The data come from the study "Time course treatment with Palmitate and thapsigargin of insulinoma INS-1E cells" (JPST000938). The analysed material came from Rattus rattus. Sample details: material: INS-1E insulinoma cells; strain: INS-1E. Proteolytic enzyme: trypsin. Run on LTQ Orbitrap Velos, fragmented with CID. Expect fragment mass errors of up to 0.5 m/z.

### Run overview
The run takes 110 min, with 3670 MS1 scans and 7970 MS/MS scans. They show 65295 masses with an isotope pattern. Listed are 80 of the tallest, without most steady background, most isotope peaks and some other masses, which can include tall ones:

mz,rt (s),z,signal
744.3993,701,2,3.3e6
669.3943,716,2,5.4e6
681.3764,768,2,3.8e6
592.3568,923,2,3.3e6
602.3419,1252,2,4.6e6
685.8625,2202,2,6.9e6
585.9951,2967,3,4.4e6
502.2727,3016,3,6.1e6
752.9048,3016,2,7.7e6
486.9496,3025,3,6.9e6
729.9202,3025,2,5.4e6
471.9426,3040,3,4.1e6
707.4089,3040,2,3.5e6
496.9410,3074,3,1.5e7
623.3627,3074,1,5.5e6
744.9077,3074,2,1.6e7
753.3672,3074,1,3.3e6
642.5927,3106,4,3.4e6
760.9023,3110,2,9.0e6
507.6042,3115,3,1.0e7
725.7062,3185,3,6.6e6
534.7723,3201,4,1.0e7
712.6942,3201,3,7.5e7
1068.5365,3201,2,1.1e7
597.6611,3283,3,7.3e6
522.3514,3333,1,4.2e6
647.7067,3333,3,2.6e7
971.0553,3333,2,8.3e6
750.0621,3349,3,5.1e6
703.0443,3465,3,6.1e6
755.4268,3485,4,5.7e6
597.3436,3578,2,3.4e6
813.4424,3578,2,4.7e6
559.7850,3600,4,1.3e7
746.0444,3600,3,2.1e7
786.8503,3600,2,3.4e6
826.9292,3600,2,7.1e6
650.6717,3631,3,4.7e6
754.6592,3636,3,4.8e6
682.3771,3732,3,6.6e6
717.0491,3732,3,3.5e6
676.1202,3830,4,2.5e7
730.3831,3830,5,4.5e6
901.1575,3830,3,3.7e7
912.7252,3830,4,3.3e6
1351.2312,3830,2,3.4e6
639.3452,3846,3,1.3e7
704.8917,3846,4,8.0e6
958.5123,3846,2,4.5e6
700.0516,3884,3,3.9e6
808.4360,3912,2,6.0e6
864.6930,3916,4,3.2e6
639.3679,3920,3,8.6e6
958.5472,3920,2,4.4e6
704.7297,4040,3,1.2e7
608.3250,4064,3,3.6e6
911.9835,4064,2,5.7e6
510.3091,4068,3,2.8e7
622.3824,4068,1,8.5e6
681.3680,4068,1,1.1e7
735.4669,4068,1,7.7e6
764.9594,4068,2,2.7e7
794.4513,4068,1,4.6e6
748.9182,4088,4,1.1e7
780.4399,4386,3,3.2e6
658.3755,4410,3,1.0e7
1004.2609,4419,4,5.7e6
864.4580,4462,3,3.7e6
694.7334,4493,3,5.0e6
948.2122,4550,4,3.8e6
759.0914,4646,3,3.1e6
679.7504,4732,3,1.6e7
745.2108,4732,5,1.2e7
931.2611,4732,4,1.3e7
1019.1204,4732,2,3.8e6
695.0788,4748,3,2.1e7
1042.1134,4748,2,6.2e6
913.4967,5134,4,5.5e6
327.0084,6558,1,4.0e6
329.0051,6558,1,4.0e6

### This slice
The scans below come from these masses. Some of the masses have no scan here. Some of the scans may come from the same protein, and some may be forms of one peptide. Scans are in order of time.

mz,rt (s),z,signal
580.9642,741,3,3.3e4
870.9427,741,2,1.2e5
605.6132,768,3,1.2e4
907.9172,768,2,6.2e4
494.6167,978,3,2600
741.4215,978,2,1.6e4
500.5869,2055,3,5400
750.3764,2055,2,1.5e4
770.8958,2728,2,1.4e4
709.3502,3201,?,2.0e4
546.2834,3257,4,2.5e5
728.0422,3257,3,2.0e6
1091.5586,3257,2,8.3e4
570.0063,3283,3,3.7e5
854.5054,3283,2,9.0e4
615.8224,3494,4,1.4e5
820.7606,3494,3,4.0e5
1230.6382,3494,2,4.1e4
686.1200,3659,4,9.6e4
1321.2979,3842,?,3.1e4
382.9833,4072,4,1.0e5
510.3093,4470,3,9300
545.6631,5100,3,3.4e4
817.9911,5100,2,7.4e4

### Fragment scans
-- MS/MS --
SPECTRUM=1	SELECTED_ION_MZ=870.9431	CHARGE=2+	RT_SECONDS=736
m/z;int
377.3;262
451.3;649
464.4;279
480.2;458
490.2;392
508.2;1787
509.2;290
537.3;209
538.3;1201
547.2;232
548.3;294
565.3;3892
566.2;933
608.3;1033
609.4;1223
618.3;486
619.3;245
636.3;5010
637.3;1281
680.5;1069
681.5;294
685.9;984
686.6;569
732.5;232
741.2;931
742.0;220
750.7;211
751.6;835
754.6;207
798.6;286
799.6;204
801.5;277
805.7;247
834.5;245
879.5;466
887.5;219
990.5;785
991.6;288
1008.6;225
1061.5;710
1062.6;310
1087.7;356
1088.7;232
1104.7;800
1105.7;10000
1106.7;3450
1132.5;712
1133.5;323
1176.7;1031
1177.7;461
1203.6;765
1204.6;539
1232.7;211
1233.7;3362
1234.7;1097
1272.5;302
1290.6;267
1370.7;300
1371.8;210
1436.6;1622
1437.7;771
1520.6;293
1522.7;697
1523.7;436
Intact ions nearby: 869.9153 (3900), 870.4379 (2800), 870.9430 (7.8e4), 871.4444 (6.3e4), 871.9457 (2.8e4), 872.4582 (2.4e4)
Peak identities: y1 +K[+304.2054] at 451.3, y2 +S at 538.3, y3 +A at 609.4, y4 +A at 680.5, y5 +A at 751.6, y6 +Q at 879.5, y7 +E at 1008.6, y8 +P at 1105.7, y9 +A at 1176.7, y10 +G at 1233.7, y11 +H at 1370.7, y11^2 at 685.9, b4 at 508.2, b5 +G at 565.3, b6 +A at 636.3, b10 at 1061.5, b11 +A at 1132.5, b12 +A at 1203.6, b13 +S at 1290.6, y8-H2O at 1087.7, y12-H2O^2 at 741.2, b4-H2O at 490.2, b5-H2O at 547.2, b5-NH3 at 548.3, b6-H2O at 618.3, b13-H2O at 1272.5, a4 at 480.2, a5 at 537.3, a6 at 608.3, b4+i at 509.2, b5+i at 566.2, b6+i at 637.3, y4+i at 681.5, b10+i at 1062.6, y8+i at 1106.7, b11+i at 1133.5, y9+i at 1177.7, b12+i at 1204.6, y10+i at 1234.7, y11+i at 1371.8
Peptide: [+42.0106]-AEQHGAPEQAAASK[+304.2054] (confident, 99%)

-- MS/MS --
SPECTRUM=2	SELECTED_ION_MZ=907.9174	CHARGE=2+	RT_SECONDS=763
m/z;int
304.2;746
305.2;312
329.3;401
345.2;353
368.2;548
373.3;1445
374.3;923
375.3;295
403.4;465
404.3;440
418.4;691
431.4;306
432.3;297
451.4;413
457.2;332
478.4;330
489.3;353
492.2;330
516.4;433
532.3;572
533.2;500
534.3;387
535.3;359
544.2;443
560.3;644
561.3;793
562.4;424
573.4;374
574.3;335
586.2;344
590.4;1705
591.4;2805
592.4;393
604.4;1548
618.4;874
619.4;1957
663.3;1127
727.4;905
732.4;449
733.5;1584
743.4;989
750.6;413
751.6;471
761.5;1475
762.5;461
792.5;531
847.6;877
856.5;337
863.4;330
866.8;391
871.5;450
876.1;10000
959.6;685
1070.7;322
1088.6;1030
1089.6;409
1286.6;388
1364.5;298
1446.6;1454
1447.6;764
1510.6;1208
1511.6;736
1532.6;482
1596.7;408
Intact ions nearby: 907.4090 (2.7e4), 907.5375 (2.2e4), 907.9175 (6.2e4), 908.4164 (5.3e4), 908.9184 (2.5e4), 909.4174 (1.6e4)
Peak identities: y1 +K[+304.2054] at 451.4, y5 at 959.6, y6 +E at 1088.6, b3 +[+304.2054]-C[+57.0215]M[+15.9949]D at 727.4, b4 +E at 856.5, b8 at 1364.5, y6-H2O at 1070.7, y6+i at 1089.6
Peptide: [+304.2054]-C[+57.0215]M[+15.9949]DEGYC[+57.0215]QK[+304.2054] (probable, 90%)

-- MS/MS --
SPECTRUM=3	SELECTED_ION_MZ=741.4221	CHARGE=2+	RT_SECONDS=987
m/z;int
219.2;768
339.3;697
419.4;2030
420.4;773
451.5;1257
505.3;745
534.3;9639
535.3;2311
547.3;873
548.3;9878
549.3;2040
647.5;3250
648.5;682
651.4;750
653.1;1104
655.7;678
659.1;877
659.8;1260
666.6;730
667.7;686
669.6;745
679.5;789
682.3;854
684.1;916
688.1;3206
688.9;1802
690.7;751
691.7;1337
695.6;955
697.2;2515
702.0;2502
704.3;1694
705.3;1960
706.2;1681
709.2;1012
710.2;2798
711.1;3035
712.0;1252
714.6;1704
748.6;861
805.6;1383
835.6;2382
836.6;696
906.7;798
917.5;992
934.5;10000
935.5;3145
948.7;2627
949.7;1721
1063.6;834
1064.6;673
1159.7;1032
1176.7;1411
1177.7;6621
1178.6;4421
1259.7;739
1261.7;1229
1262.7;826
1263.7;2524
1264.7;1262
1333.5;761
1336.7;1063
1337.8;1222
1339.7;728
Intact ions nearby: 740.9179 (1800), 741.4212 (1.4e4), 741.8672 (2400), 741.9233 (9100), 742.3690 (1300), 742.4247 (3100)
Peak identities: y1 +K[+304.2054] at 451.5, y2 +P at 548.3, y5 +TGE at 835.6, y6 +I at 948.7, y7 +D at 1063.6, b1 +[+304.2054]-N at 419.4, b2 +D at 534.3, b3 +I at 647.5, b4 +T at 748.6, b5 +G at 805.6, b6 +E at 934.5, b6-NH3 at 917.5, a6 at 906.7, b1+i at 420.4, b2+i at 535.3, y2+i at 549.3, b3+i at 648.5, y5+i at 836.6, b6+i at 935.5, y6+i at 949.7, y7+i at 1064.6
Peptide: [+304.2054]-NDITGEPK[+304.2054] (confident, 99%)

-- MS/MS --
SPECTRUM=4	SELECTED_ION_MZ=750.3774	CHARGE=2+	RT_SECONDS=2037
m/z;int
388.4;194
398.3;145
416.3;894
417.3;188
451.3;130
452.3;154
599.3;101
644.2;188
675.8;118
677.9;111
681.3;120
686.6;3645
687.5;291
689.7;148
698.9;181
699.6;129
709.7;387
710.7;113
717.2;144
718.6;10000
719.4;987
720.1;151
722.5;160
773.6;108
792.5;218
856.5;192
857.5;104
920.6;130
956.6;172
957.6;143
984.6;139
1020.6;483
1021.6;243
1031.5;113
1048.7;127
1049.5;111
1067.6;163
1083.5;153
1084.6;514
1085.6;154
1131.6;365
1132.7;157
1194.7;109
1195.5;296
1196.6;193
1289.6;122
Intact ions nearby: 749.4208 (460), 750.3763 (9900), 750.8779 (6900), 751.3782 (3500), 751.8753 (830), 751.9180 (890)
Peak identities: y3 +QLR at 416.3, b6 at 1084.6, b7-NH3 at 1195.5, y3+i at 417.3, b6+i at 1085.6, b7-NH3+i at 1196.6
Peptide: [+304.2054]-M[+15.9949]QM[+15.9949]EIDQLR (probable, 90%)

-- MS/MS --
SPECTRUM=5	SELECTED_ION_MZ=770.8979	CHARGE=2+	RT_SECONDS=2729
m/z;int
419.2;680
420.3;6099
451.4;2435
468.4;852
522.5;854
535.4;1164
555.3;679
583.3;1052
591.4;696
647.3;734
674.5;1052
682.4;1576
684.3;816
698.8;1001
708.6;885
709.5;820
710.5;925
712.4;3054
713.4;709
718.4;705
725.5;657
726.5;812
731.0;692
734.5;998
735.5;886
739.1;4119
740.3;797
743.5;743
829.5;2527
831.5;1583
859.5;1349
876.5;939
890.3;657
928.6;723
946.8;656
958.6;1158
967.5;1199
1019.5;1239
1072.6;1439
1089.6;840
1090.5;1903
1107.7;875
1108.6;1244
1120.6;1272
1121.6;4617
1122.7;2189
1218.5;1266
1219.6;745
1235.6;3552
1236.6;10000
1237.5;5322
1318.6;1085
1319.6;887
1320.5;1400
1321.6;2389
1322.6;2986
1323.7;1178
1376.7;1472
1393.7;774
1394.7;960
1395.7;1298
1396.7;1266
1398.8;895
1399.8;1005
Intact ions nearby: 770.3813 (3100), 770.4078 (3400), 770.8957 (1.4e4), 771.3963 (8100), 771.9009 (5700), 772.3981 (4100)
Peak identities: y1 +K[+304.2054] at 451.4, y4 +GM[+15.9949]G at 712.4, y5 +F at 859.5, y7 +DF at 1121.6, b1 +[+304.2054]-D at 420.3, b2 +D at 535.4, b3 +F at 682.4, b4 +F at 829.5, b7 +GM[+15.9949]G at 1090.5, b7-H2O at 1072.6, y4+i at 713.4, y7+i at 1122.7
Peptide: [+304.2054]-DDFFGM[+15.9949]GK[+304.2054] (possible, 55%)

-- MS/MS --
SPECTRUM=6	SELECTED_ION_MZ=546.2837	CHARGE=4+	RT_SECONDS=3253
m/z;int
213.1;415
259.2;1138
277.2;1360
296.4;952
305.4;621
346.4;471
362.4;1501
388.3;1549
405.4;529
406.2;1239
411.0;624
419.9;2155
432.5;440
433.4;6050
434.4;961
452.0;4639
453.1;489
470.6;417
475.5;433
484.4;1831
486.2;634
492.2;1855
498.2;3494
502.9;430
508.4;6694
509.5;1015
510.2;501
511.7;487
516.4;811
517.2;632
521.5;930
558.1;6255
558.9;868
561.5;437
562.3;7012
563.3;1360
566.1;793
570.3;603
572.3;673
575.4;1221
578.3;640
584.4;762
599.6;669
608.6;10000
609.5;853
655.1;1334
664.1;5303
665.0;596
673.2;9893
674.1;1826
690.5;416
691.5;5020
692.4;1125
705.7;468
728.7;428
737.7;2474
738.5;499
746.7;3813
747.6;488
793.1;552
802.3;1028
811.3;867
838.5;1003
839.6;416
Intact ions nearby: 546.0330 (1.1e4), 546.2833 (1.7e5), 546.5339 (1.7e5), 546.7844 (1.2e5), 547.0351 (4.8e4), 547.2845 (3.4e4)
Peak identities: y4^2 at 296.4, y7^2 +PVD at 452.0, y8^2 +I at 508.4, y9^2 +V at 558.1, y10^2 +T at 608.6, y10^3 at 406.2, y11^2 +E at 673.2, y12^2 +M[+15.9949] at 746.7, y12^3 at 498.2, y13^2 +E at 811.3, b1 +[+304.2054]-G at 362.4, b2 +A at 433.4, b3 +E at 562.3, b4 +E at 691.5, b5 +M[+15.9949] at 838.5, y12-H2O^2 at 737.7, b8-H2O^2 at 575.4, a2 at 405.4, b2+i at 434.4, b3+i at 563.3, b4+i at 692.4, b5+i at 839.6
Peptide: [+304.2054]-GAEEM[+15.9949]ETVIPVDIM[+15.9949]RR (confident, 99%)

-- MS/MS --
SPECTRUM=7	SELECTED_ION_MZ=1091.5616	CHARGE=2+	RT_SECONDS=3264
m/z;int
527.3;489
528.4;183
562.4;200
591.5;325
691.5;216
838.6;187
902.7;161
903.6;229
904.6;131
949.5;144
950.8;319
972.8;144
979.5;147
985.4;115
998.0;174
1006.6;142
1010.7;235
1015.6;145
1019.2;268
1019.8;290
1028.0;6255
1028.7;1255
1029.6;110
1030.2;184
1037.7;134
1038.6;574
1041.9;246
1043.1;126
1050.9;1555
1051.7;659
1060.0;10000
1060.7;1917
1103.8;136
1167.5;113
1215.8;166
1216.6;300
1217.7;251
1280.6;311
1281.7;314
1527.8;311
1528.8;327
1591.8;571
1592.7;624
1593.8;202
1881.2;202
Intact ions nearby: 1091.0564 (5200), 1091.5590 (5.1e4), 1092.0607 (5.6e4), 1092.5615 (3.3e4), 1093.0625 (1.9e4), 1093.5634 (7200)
Peak identities: y4 at 591.5, b3 +[+304.2054]-GAE at 562.4, b4 +E at 691.5, b9 at 1280.6, b12 +PVD at 1591.8, b6-H2O at 949.5, b9+i at 1281.7, b12+i at 1592.7
Peptide: [+304.2054]-GAEEM[+15.9949]ETVIPVDIM[+15.9949]RR (probable, 90%)

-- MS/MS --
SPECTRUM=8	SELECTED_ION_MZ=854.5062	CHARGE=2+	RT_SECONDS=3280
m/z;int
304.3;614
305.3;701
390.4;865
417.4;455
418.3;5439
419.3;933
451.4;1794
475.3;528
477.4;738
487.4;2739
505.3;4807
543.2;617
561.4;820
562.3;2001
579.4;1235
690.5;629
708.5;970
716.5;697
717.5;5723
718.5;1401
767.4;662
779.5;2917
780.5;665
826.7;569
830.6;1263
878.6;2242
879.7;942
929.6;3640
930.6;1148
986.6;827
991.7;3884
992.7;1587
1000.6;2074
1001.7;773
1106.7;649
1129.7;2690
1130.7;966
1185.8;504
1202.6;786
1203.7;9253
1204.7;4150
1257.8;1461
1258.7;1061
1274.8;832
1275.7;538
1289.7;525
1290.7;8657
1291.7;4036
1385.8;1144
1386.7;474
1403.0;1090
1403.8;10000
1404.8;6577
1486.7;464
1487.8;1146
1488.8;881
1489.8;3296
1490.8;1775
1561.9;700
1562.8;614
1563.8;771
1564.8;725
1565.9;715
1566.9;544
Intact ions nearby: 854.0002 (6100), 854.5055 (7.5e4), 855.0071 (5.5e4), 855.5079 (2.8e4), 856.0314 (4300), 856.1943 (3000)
Peak identities: y1 +K[+304.2054] at 451.4, y2 +Q at 579.4, y3 +E at 708.5, y4 +A at 779.5, y5 +V at 878.6, y6 +I at 991.7, y7 +D at 1106.7, y8 +P at 1203.7, y9 +S at 1290.7, b1 +[+304.2054]-L at 418.3, b2 +S at 505.3, b4 +PD at 717.5, b5 +I at 830.6, b6 +V at 929.6, b7 +A at 1000.6, b8 +E at 1129.7, b9 +Q at 1257.8, y2-H2O at 561.4, y2-NH3 at 562.3, y3-H2O at 690.5, y8-H2O at 1185.8, b2-H2O at 487.4, a1 at 390.4, a2 at 477.4, b1+i at 419.3, b4+i at 718.5, y4+i at 780.5, y5+i at 879.7, b6+i at 930.6, y6+i at 992.7, b7+i at 1001.7, b8+i at 1130.7, y8+i at 1204.7, b9+i at 1258.7, y9+i at 1291.7
Peptide: [+304.2054]-LSPDIVAEQK[+304.2054] (confident, 99%)

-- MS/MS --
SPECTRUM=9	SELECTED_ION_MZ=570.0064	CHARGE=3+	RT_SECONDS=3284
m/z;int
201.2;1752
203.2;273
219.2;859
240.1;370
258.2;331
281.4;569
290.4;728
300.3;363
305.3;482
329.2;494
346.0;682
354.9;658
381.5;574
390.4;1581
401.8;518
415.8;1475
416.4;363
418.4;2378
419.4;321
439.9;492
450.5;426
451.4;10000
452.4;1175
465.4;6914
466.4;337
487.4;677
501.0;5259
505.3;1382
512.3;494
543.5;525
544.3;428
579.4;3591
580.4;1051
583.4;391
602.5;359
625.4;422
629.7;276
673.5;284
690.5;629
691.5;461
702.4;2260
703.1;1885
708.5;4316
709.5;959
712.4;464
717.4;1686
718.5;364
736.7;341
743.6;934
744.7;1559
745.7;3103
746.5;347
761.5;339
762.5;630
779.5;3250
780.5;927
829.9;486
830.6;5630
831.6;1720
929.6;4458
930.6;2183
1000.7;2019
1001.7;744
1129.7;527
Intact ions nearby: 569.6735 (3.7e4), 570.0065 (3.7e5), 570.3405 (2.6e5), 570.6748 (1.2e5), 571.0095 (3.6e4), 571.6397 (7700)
The same neutral mass as scan 8, at another charge and at about the same time. The peaks in common include that scan's b5, b6, b7, b8, y1, y2, y3 and y4.
Peak identities: y1 +K[+304.2054] at 451.4, y2 +Q at 579.4, y2^2 at 290.4, y3 +E at 708.5, y3^2 at 354.9, y4 +A at 779.5, y5^2 +V at 439.9, b1 +[+304.2054]-L at 418.4, b2 +S at 505.3, b4 +PD at 717.4, b5 +I at 830.6, b5^2 at 415.8, b6 +V at 929.6, b6^2 at 465.4, b7 +A at 1000.7, b7^2 at 501.0, b8 +E at 1129.7, y3-H2O at 690.5, y4-H2O at 761.5, y4-NH3 at 762.5, a1 or y4^2 at 390.4, b1+i at 419.4, y1+i at 452.4, y2+i at 580.4, y3+i at 709.5, b4+i at 718.5, y4+i at 780.5, b5+i at 831.6, b6+i at 930.6, b7+i at 1001.7
Peptide: [+304.2054]-LSPDIVAEQK[+304.2054] (confident, 99%)

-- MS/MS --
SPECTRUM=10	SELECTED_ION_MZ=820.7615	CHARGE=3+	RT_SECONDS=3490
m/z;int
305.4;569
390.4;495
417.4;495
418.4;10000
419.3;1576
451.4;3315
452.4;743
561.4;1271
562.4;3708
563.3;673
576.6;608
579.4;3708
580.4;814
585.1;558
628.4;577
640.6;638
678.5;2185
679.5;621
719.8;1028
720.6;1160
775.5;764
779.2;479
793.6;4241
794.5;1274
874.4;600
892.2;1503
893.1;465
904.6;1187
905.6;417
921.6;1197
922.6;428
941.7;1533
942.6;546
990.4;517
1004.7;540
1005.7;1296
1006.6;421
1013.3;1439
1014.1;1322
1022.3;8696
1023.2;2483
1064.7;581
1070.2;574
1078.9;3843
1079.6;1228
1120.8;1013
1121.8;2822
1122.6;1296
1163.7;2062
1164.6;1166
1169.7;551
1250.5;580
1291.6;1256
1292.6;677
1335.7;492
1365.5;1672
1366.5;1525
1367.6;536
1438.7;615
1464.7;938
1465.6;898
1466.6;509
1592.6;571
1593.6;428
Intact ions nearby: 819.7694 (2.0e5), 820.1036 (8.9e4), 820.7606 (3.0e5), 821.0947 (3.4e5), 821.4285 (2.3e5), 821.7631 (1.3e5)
Peak identities: y1 +K[+304.2054] at 451.4, y2 +Q at 579.4, y3 +V at 678.5, y4 +D at 793.6, y5 +Q at 921.6, y7 +M[+15.9949]T at 1169.7, y10^2 +C[+57.0215]VQ at 779.2, y14^2 at 1022.3, b1 +[+304.2054]-L at 418.4, b3 +PL at 628.4, b5 +M[+15.9949]E at 904.6, b6 +C[+57.0215] at 1064.7, b7 +V at 1163.7, b8 +Q at 1291.6, b9 +M[+15.9949] at 1438.7, b9^2 at 719.8, b12^2 +TQD at 892.2, b13^2 +V at 941.7, b14^2 +Q at 1005.7, y2-H2O at 561.4, y2-NH3 at 562.4, y6-H2O at 1004.7, a1 at 390.4, b1+i at 419.3, y1+i at 452.4, y2-NH3+i at 563.3, y2+i at 580.4, y3+i at 679.5, y4+i at 794.5, b5+i at 905.6, y5+i at 922.6, b7+i at 1164.6, b8+i at 1292.6
Peptide: [+304.2054]-LPLM[+15.9949]EC[+57.0215]VQM[+15.9949]TQDVQK[+304.2054] (confident, 99%)

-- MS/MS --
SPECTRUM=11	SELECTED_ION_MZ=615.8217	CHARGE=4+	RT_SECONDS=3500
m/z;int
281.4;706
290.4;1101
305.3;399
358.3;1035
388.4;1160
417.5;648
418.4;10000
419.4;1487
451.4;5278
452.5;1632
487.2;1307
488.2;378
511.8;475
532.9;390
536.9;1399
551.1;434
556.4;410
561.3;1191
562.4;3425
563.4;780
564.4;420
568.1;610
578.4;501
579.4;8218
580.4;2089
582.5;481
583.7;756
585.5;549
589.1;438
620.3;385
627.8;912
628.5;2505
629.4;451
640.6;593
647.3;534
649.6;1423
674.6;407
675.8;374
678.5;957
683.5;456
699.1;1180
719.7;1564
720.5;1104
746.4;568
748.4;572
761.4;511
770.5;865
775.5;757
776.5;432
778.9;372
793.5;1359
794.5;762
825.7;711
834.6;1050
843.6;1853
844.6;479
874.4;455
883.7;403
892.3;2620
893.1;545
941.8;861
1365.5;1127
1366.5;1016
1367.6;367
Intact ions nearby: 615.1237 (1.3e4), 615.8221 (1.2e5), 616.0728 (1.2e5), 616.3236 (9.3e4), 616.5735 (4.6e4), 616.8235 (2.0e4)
Same neutral mass as scan 10, in a different charge state and at about the same time. Shared peaks include scan 10's b3, b12^2, b13^2, y1, y2, y3, y4 and y10^2.
Peak identities: y1 +K[+304.2054] at 451.4, y2 +Q at 579.4, y2^2 at 290.4, y3 +V at 678.5, y4 +D at 793.5, y6^2 +TQ at 511.8, y7^2 +M[+15.9949] at 585.5, y8^2 +Q at 649.6, y9^2 +V at 699.1, y10^2 +C[+57.0215] at 778.9, y11^2 +E at 843.6, b1 +[+304.2054]-L at 418.4, b3 +PL at 628.5, b7^2 at 582.5, b10^2 +QM[+15.9949]T at 770.5, b12^2 +QD at 892.3, b13^2 +V at 941.8, y2-H2O at 561.3, y2-NH3 at 562.4, b10-H2O^2 at 761.4, b4^2 or y4-H2O^2 at 388.4, b11^2 or y11-H2O^2 at 834.6, b1+i at 419.4, y1+i at 452.5, y2-NH3+i at 563.4, y2+i at 580.4, b3+i at 629.4, y4+i at 794.5
Peptide: [+304.2054]-LPLM[+15.9949]EC[+57.0215]VQM[+15.9949]TQDVQK[+304.2054] (confident, 99%)

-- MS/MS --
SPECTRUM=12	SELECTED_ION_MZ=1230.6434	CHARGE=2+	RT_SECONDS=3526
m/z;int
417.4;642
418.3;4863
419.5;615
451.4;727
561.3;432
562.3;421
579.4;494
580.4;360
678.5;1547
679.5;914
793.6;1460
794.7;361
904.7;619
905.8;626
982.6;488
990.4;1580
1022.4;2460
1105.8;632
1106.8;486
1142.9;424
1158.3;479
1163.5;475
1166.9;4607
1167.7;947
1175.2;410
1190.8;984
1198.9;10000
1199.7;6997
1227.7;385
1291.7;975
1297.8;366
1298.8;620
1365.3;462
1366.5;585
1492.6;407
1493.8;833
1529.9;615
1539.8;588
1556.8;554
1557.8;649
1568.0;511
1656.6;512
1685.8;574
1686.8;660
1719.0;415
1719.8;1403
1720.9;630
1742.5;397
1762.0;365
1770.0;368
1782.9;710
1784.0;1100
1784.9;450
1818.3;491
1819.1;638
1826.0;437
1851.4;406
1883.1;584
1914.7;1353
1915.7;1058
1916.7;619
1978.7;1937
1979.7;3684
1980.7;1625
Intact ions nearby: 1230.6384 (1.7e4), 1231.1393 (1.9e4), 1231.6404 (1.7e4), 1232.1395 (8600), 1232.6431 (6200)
The same neutral mass as scan 10, in a different charge state. The peaks in common include that scan's b1, b7, b8, y1, y2, y3 and y4.
Peak identities: y1 +K[+304.2054] at 451.4, y2 +Q at 579.4, y3 +V at 678.5, y4 +D at 793.6, y8 at 1297.8, y10 +C[+57.0215]V at 1556.8, y11 +E at 1685.8, b1 +[+304.2054]-L at 418.3, b7 at 1163.5, b8 +Q at 1291.7, b12 at 1782.9, y2-H2O at 561.3, y6 or y14^2 at 1022.4, b1+i at 419.5, y4+i at 794.7, y10+i at 1557.8, y11+i at 1686.8
Peptide: [+304.2054]-LPLM[+15.9949]EC[+57.0215]VQM[+15.9949]TQDVQK[+304.2054] (confident, 99%)

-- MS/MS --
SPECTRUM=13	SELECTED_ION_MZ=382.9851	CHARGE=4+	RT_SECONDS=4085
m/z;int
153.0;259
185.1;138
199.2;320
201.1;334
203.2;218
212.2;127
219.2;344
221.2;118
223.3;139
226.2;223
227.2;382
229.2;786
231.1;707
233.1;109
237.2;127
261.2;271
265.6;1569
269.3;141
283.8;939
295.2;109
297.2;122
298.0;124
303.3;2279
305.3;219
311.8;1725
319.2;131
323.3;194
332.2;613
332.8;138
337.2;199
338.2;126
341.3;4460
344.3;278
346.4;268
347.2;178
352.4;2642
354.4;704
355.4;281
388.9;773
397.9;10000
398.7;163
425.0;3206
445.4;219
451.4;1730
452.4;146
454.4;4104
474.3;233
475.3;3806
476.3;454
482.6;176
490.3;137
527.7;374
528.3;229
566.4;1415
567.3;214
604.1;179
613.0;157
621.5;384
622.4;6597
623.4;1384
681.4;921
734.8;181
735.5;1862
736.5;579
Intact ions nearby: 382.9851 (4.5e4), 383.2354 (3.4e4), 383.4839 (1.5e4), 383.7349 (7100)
Peak identities: y1 +K[+304.2054] at 451.4, y1^2 at 226.2, y2 +D at 566.4, y2^2 at 283.8, y3 +D at 681.4, y3^2 at 341.3, y4^2 +I at 397.9, y5^2 +I at 454.4, b2 +[+304.2054]-GL at 475.3, b3 +F at 622.4, b3^2 at 311.8, b4 +I at 735.5, b5^2 +I at 425.0, y1+i at 452.4, b2+i at 476.3, y2+i at 567.3, b3+i at 623.4, b4+i at 736.5
Peptide: [+304.2054]-GLFIIDDK[+304.2054] (possible, 60%); [+304.2054]-GLFLIDDK[+304.2054] (possible, 40%)
The sequence fits with Ile and with Leu.

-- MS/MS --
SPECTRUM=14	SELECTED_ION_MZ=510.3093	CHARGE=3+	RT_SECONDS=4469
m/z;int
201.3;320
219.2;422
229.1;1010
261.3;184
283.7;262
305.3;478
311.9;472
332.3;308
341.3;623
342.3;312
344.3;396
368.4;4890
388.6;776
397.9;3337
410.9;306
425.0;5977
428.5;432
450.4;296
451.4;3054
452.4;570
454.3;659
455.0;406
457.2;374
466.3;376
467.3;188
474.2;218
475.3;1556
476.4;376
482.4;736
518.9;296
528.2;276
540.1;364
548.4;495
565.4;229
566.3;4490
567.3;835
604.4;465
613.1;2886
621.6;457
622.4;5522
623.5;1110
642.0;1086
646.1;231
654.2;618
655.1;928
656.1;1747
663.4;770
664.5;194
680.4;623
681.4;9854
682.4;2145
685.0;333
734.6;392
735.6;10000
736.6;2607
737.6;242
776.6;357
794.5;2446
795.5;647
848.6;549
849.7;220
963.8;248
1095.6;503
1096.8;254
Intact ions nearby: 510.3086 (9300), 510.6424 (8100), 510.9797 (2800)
Peak identities: y1 +K[+304.2054] at 451.4, y2 +D at 566.3, y2^2 at 283.7, y3 +D at 681.4, y4 +I at 794.5, y4^2 at 397.9, y5^2 +I at 454.3, b2 +[+304.2054]-GL at 475.3, b3 +F at 622.4, b4 +I at 735.6, b4^2 at 368.4, b5 +I at 848.6, b5^2 at 425.0, b6 +D at 963.8, b6^2 at 482.4, y2-H2O at 548.4, y3-H2O at 663.4, y1+i at 452.4, b2+i at 476.4, y2+i at 567.3, b3+i at 623.5, y3-H2O+i at 664.5, y3+i at 682.4, b4+i at 736.6, y4+i at 795.5, b5+i at 849.7
Peptide: [+304.2054]-GLFIIDDK[+304.2054] (possible, 60%); [+304.2054]-GLFLIDDK[+304.2054] (possible, 40%)
The sequence fits with Ile and with Leu.

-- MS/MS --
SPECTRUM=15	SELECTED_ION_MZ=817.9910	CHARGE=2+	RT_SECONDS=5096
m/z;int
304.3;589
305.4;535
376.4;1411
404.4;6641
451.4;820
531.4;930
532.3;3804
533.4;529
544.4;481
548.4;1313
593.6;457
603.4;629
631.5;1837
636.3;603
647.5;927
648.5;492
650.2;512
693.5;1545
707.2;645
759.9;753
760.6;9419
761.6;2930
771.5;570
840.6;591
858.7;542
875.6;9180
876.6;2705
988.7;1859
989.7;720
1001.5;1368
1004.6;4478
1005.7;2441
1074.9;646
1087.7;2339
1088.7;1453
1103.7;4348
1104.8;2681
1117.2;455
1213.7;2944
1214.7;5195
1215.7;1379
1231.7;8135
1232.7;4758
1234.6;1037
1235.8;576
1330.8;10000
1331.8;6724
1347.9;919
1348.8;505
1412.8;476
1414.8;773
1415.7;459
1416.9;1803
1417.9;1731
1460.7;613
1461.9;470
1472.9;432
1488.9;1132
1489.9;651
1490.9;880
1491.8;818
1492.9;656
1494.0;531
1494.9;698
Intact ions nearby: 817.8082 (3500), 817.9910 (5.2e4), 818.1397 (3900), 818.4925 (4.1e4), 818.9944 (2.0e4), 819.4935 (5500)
Peak identities: y4 at 548.4, y5 +V at 647.5, y6 +I at 760.6, y7 +D at 875.6, y8 +E at 1004.6, y9 +V at 1103.7, y10 +Q at 1231.7, b1 +[+304.2054]-V at 404.4, b2 +Q at 532.3, b3 +V at 631.5, b6 +EDI at 988.7, b7 +V at 1087.7, b8 +F at 1234.6, b9 +L at 1347.9, y4-NH3 at 531.4, y10-H2O at 1213.7, b9-NH3 at 1330.8, a1 at 376.4, a3 at 603.4, b2+i at 533.4, y5+i at 648.5, y6+i at 761.6, y7+i at 876.6, b6+i at 989.7, y8+i at 1005.7, b7+i at 1088.7, y9+i at 1104.8, y10+i at 1232.7, b8+i at 1235.8, b9-NH3+i at 1331.8, b9+i at 1348.8
Peptide: [+304.2054]-VQVEDIVFLIR (confident, 99%)

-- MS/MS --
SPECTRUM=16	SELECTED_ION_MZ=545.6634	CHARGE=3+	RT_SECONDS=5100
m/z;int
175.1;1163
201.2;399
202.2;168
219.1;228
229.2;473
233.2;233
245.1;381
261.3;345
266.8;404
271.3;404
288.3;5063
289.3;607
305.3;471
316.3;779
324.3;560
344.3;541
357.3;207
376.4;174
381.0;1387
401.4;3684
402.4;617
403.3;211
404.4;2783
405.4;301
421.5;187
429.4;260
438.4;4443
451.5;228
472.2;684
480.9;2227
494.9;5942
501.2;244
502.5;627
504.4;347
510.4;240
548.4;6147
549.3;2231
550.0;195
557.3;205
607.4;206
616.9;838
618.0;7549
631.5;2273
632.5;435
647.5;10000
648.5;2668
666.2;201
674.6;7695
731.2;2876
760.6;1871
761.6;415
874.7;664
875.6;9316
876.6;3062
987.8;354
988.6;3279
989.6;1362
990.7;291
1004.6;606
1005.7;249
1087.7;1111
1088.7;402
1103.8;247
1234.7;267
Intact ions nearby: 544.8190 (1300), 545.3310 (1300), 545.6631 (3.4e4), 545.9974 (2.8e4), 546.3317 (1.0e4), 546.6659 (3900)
The same neutral mass as scan 15, in a different charge state and at about the same time. The peaks in common include that scan's b3, b6, b7, b8, y4, y5, y8 and y9.
Peak identities: y1 +R at 175.1, y2 +I at 288.3, y3 +L at 401.4, y4 +F at 548.4, y5 +V at 647.5, y5^2 at 324.3, y6^2 +I at 381.0, y8 +ED at 1004.6, y9 +V at 1103.8, b1 +[+304.2054]-V at 404.4, b3 +QV at 631.5, b6 +EDI at 988.6, b6^2 at 494.9, b7 +V at 1087.7, b8 +F at 1234.7, b8^2 at 618.0, b9^2 +L at 674.6, b10^2 +I at 731.2, y2-NH3 at 271.3, a1 at 376.4, a2 at 504.4, b5^2 or y7^2 at 438.4, y6 or b4 at 760.6, y7 or b5 at 875.6, y3+i at 402.4, b1+i at 405.4, y4+i at 549.3, b3+i at 632.5, y5+i at 648.5, b6+i at 989.6, y8+i at 1005.7, b7+i at 1088.7
Peptide: [+304.2054]-VQVEDIVFLIR (confident, 99%)

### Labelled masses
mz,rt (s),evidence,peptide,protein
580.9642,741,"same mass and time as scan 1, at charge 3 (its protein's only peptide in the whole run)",[+42.0106]-AEQHGAPEQAAASK[+304.2054],Crybb3 (rests on one peptide)
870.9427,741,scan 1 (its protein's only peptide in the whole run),[+42.0106]-AEQHGAPEQAAASK[+304.2054],Crybb3 (rests on one peptide)
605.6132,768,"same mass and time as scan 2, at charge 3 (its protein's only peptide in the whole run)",[+304.2054]-C[+57.0215]M[+15.9949]DEGYC[+57.0215]QK[+304.2054],Grn (rests on one peptide)
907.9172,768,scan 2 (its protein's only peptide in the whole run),[+304.2054]-C[+57.0215]M[+15.9949]DEGYC[+57.0215]QK[+304.2054],Grn (rests on one peptide)
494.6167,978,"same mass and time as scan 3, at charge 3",[+304.2054]-NDITGEPK[+304.2054],Nqo1
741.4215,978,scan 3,[+304.2054]-NDITGEPK[+304.2054],Nqo1
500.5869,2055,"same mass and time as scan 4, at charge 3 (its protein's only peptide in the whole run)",[+304.2054]-M[+15.9949]QM[+15.9949]EIDQLR,Ppfia3 (rests on one peptide)
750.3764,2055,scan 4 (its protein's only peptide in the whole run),[+304.2054]-M[+15.9949]QM[+15.9949]EIDQLR,Ppfia3 (rests on one peptide)
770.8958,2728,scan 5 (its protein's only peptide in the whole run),[+304.2054]-DDFFGM[+15.9949]GK[+304.2054] (uncertain),"Mapk8ip3, if the peptide is right (rests on one peptide)"
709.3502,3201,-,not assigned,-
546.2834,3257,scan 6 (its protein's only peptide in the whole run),[+304.2054]-GAEEM[+15.9949]ETVIPVDIM[+15.9949]RR,Park7 (rests on one peptide)
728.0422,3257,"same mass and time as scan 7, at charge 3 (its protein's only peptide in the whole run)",[+304.2054]-GAEEM[+15.9949]ETVIPVDIM[+15.9949]RR,Park7 (rests on one peptide)
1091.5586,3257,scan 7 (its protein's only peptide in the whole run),[+304.2054]-GAEEM[+15.9949]ETVIPVDIM[+15.9949]RR,Park7 (rests on one peptide)
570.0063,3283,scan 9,[+304.2054]-LSPDIVAEQK[+304.2054],Nqo1
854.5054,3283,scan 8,[+304.2054]-LSPDIVAEQK[+304.2054],Nqo1
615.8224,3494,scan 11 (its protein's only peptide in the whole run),[+304.2054]-LPLM[+15.9949]EC[+57.0215]VQM[+15.9949]TQDVQK[+304.2054],Pfkp (rests on one peptide)
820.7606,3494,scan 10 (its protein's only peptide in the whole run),[+304.2054]-LPLM[+15.9949]EC[+57.0215]VQM[+15.9949]TQDVQK[+304.2054],Pfkp (rests on one peptide)
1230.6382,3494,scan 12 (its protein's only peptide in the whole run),[+304.2054]-LPLM[+15.9949]EC[+57.0215]VQM[+15.9949]TQDVQK[+304.2054],Pfkp (rests on one peptide)
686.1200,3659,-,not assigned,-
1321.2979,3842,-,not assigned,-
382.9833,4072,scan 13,[+304.2054]-GLFIIDDK[+304.2054] (I or L uncertain),Prdx1 (or a close relative)
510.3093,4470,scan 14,[+304.2054]-GLFIIDDK[+304.2054] (I or L uncertain),Prdx1 (or a close relative)
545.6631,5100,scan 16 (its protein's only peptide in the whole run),[+304.2054]-VQVEDIVFLIR,Taf13 (rests on one peptide)
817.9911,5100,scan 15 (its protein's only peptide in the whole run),[+304.2054]-VQVEDIVFLIR,Taf13 (rests on one peptide)

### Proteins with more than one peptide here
- Scans 3, 8 and 9: 2 peptides of NAD(P)H dehydrogenase [quinone] 1 (Nqo1, P05982, Rattus norvegicus). These scans cover residues 54-61 and 81-90 of its 274 residues.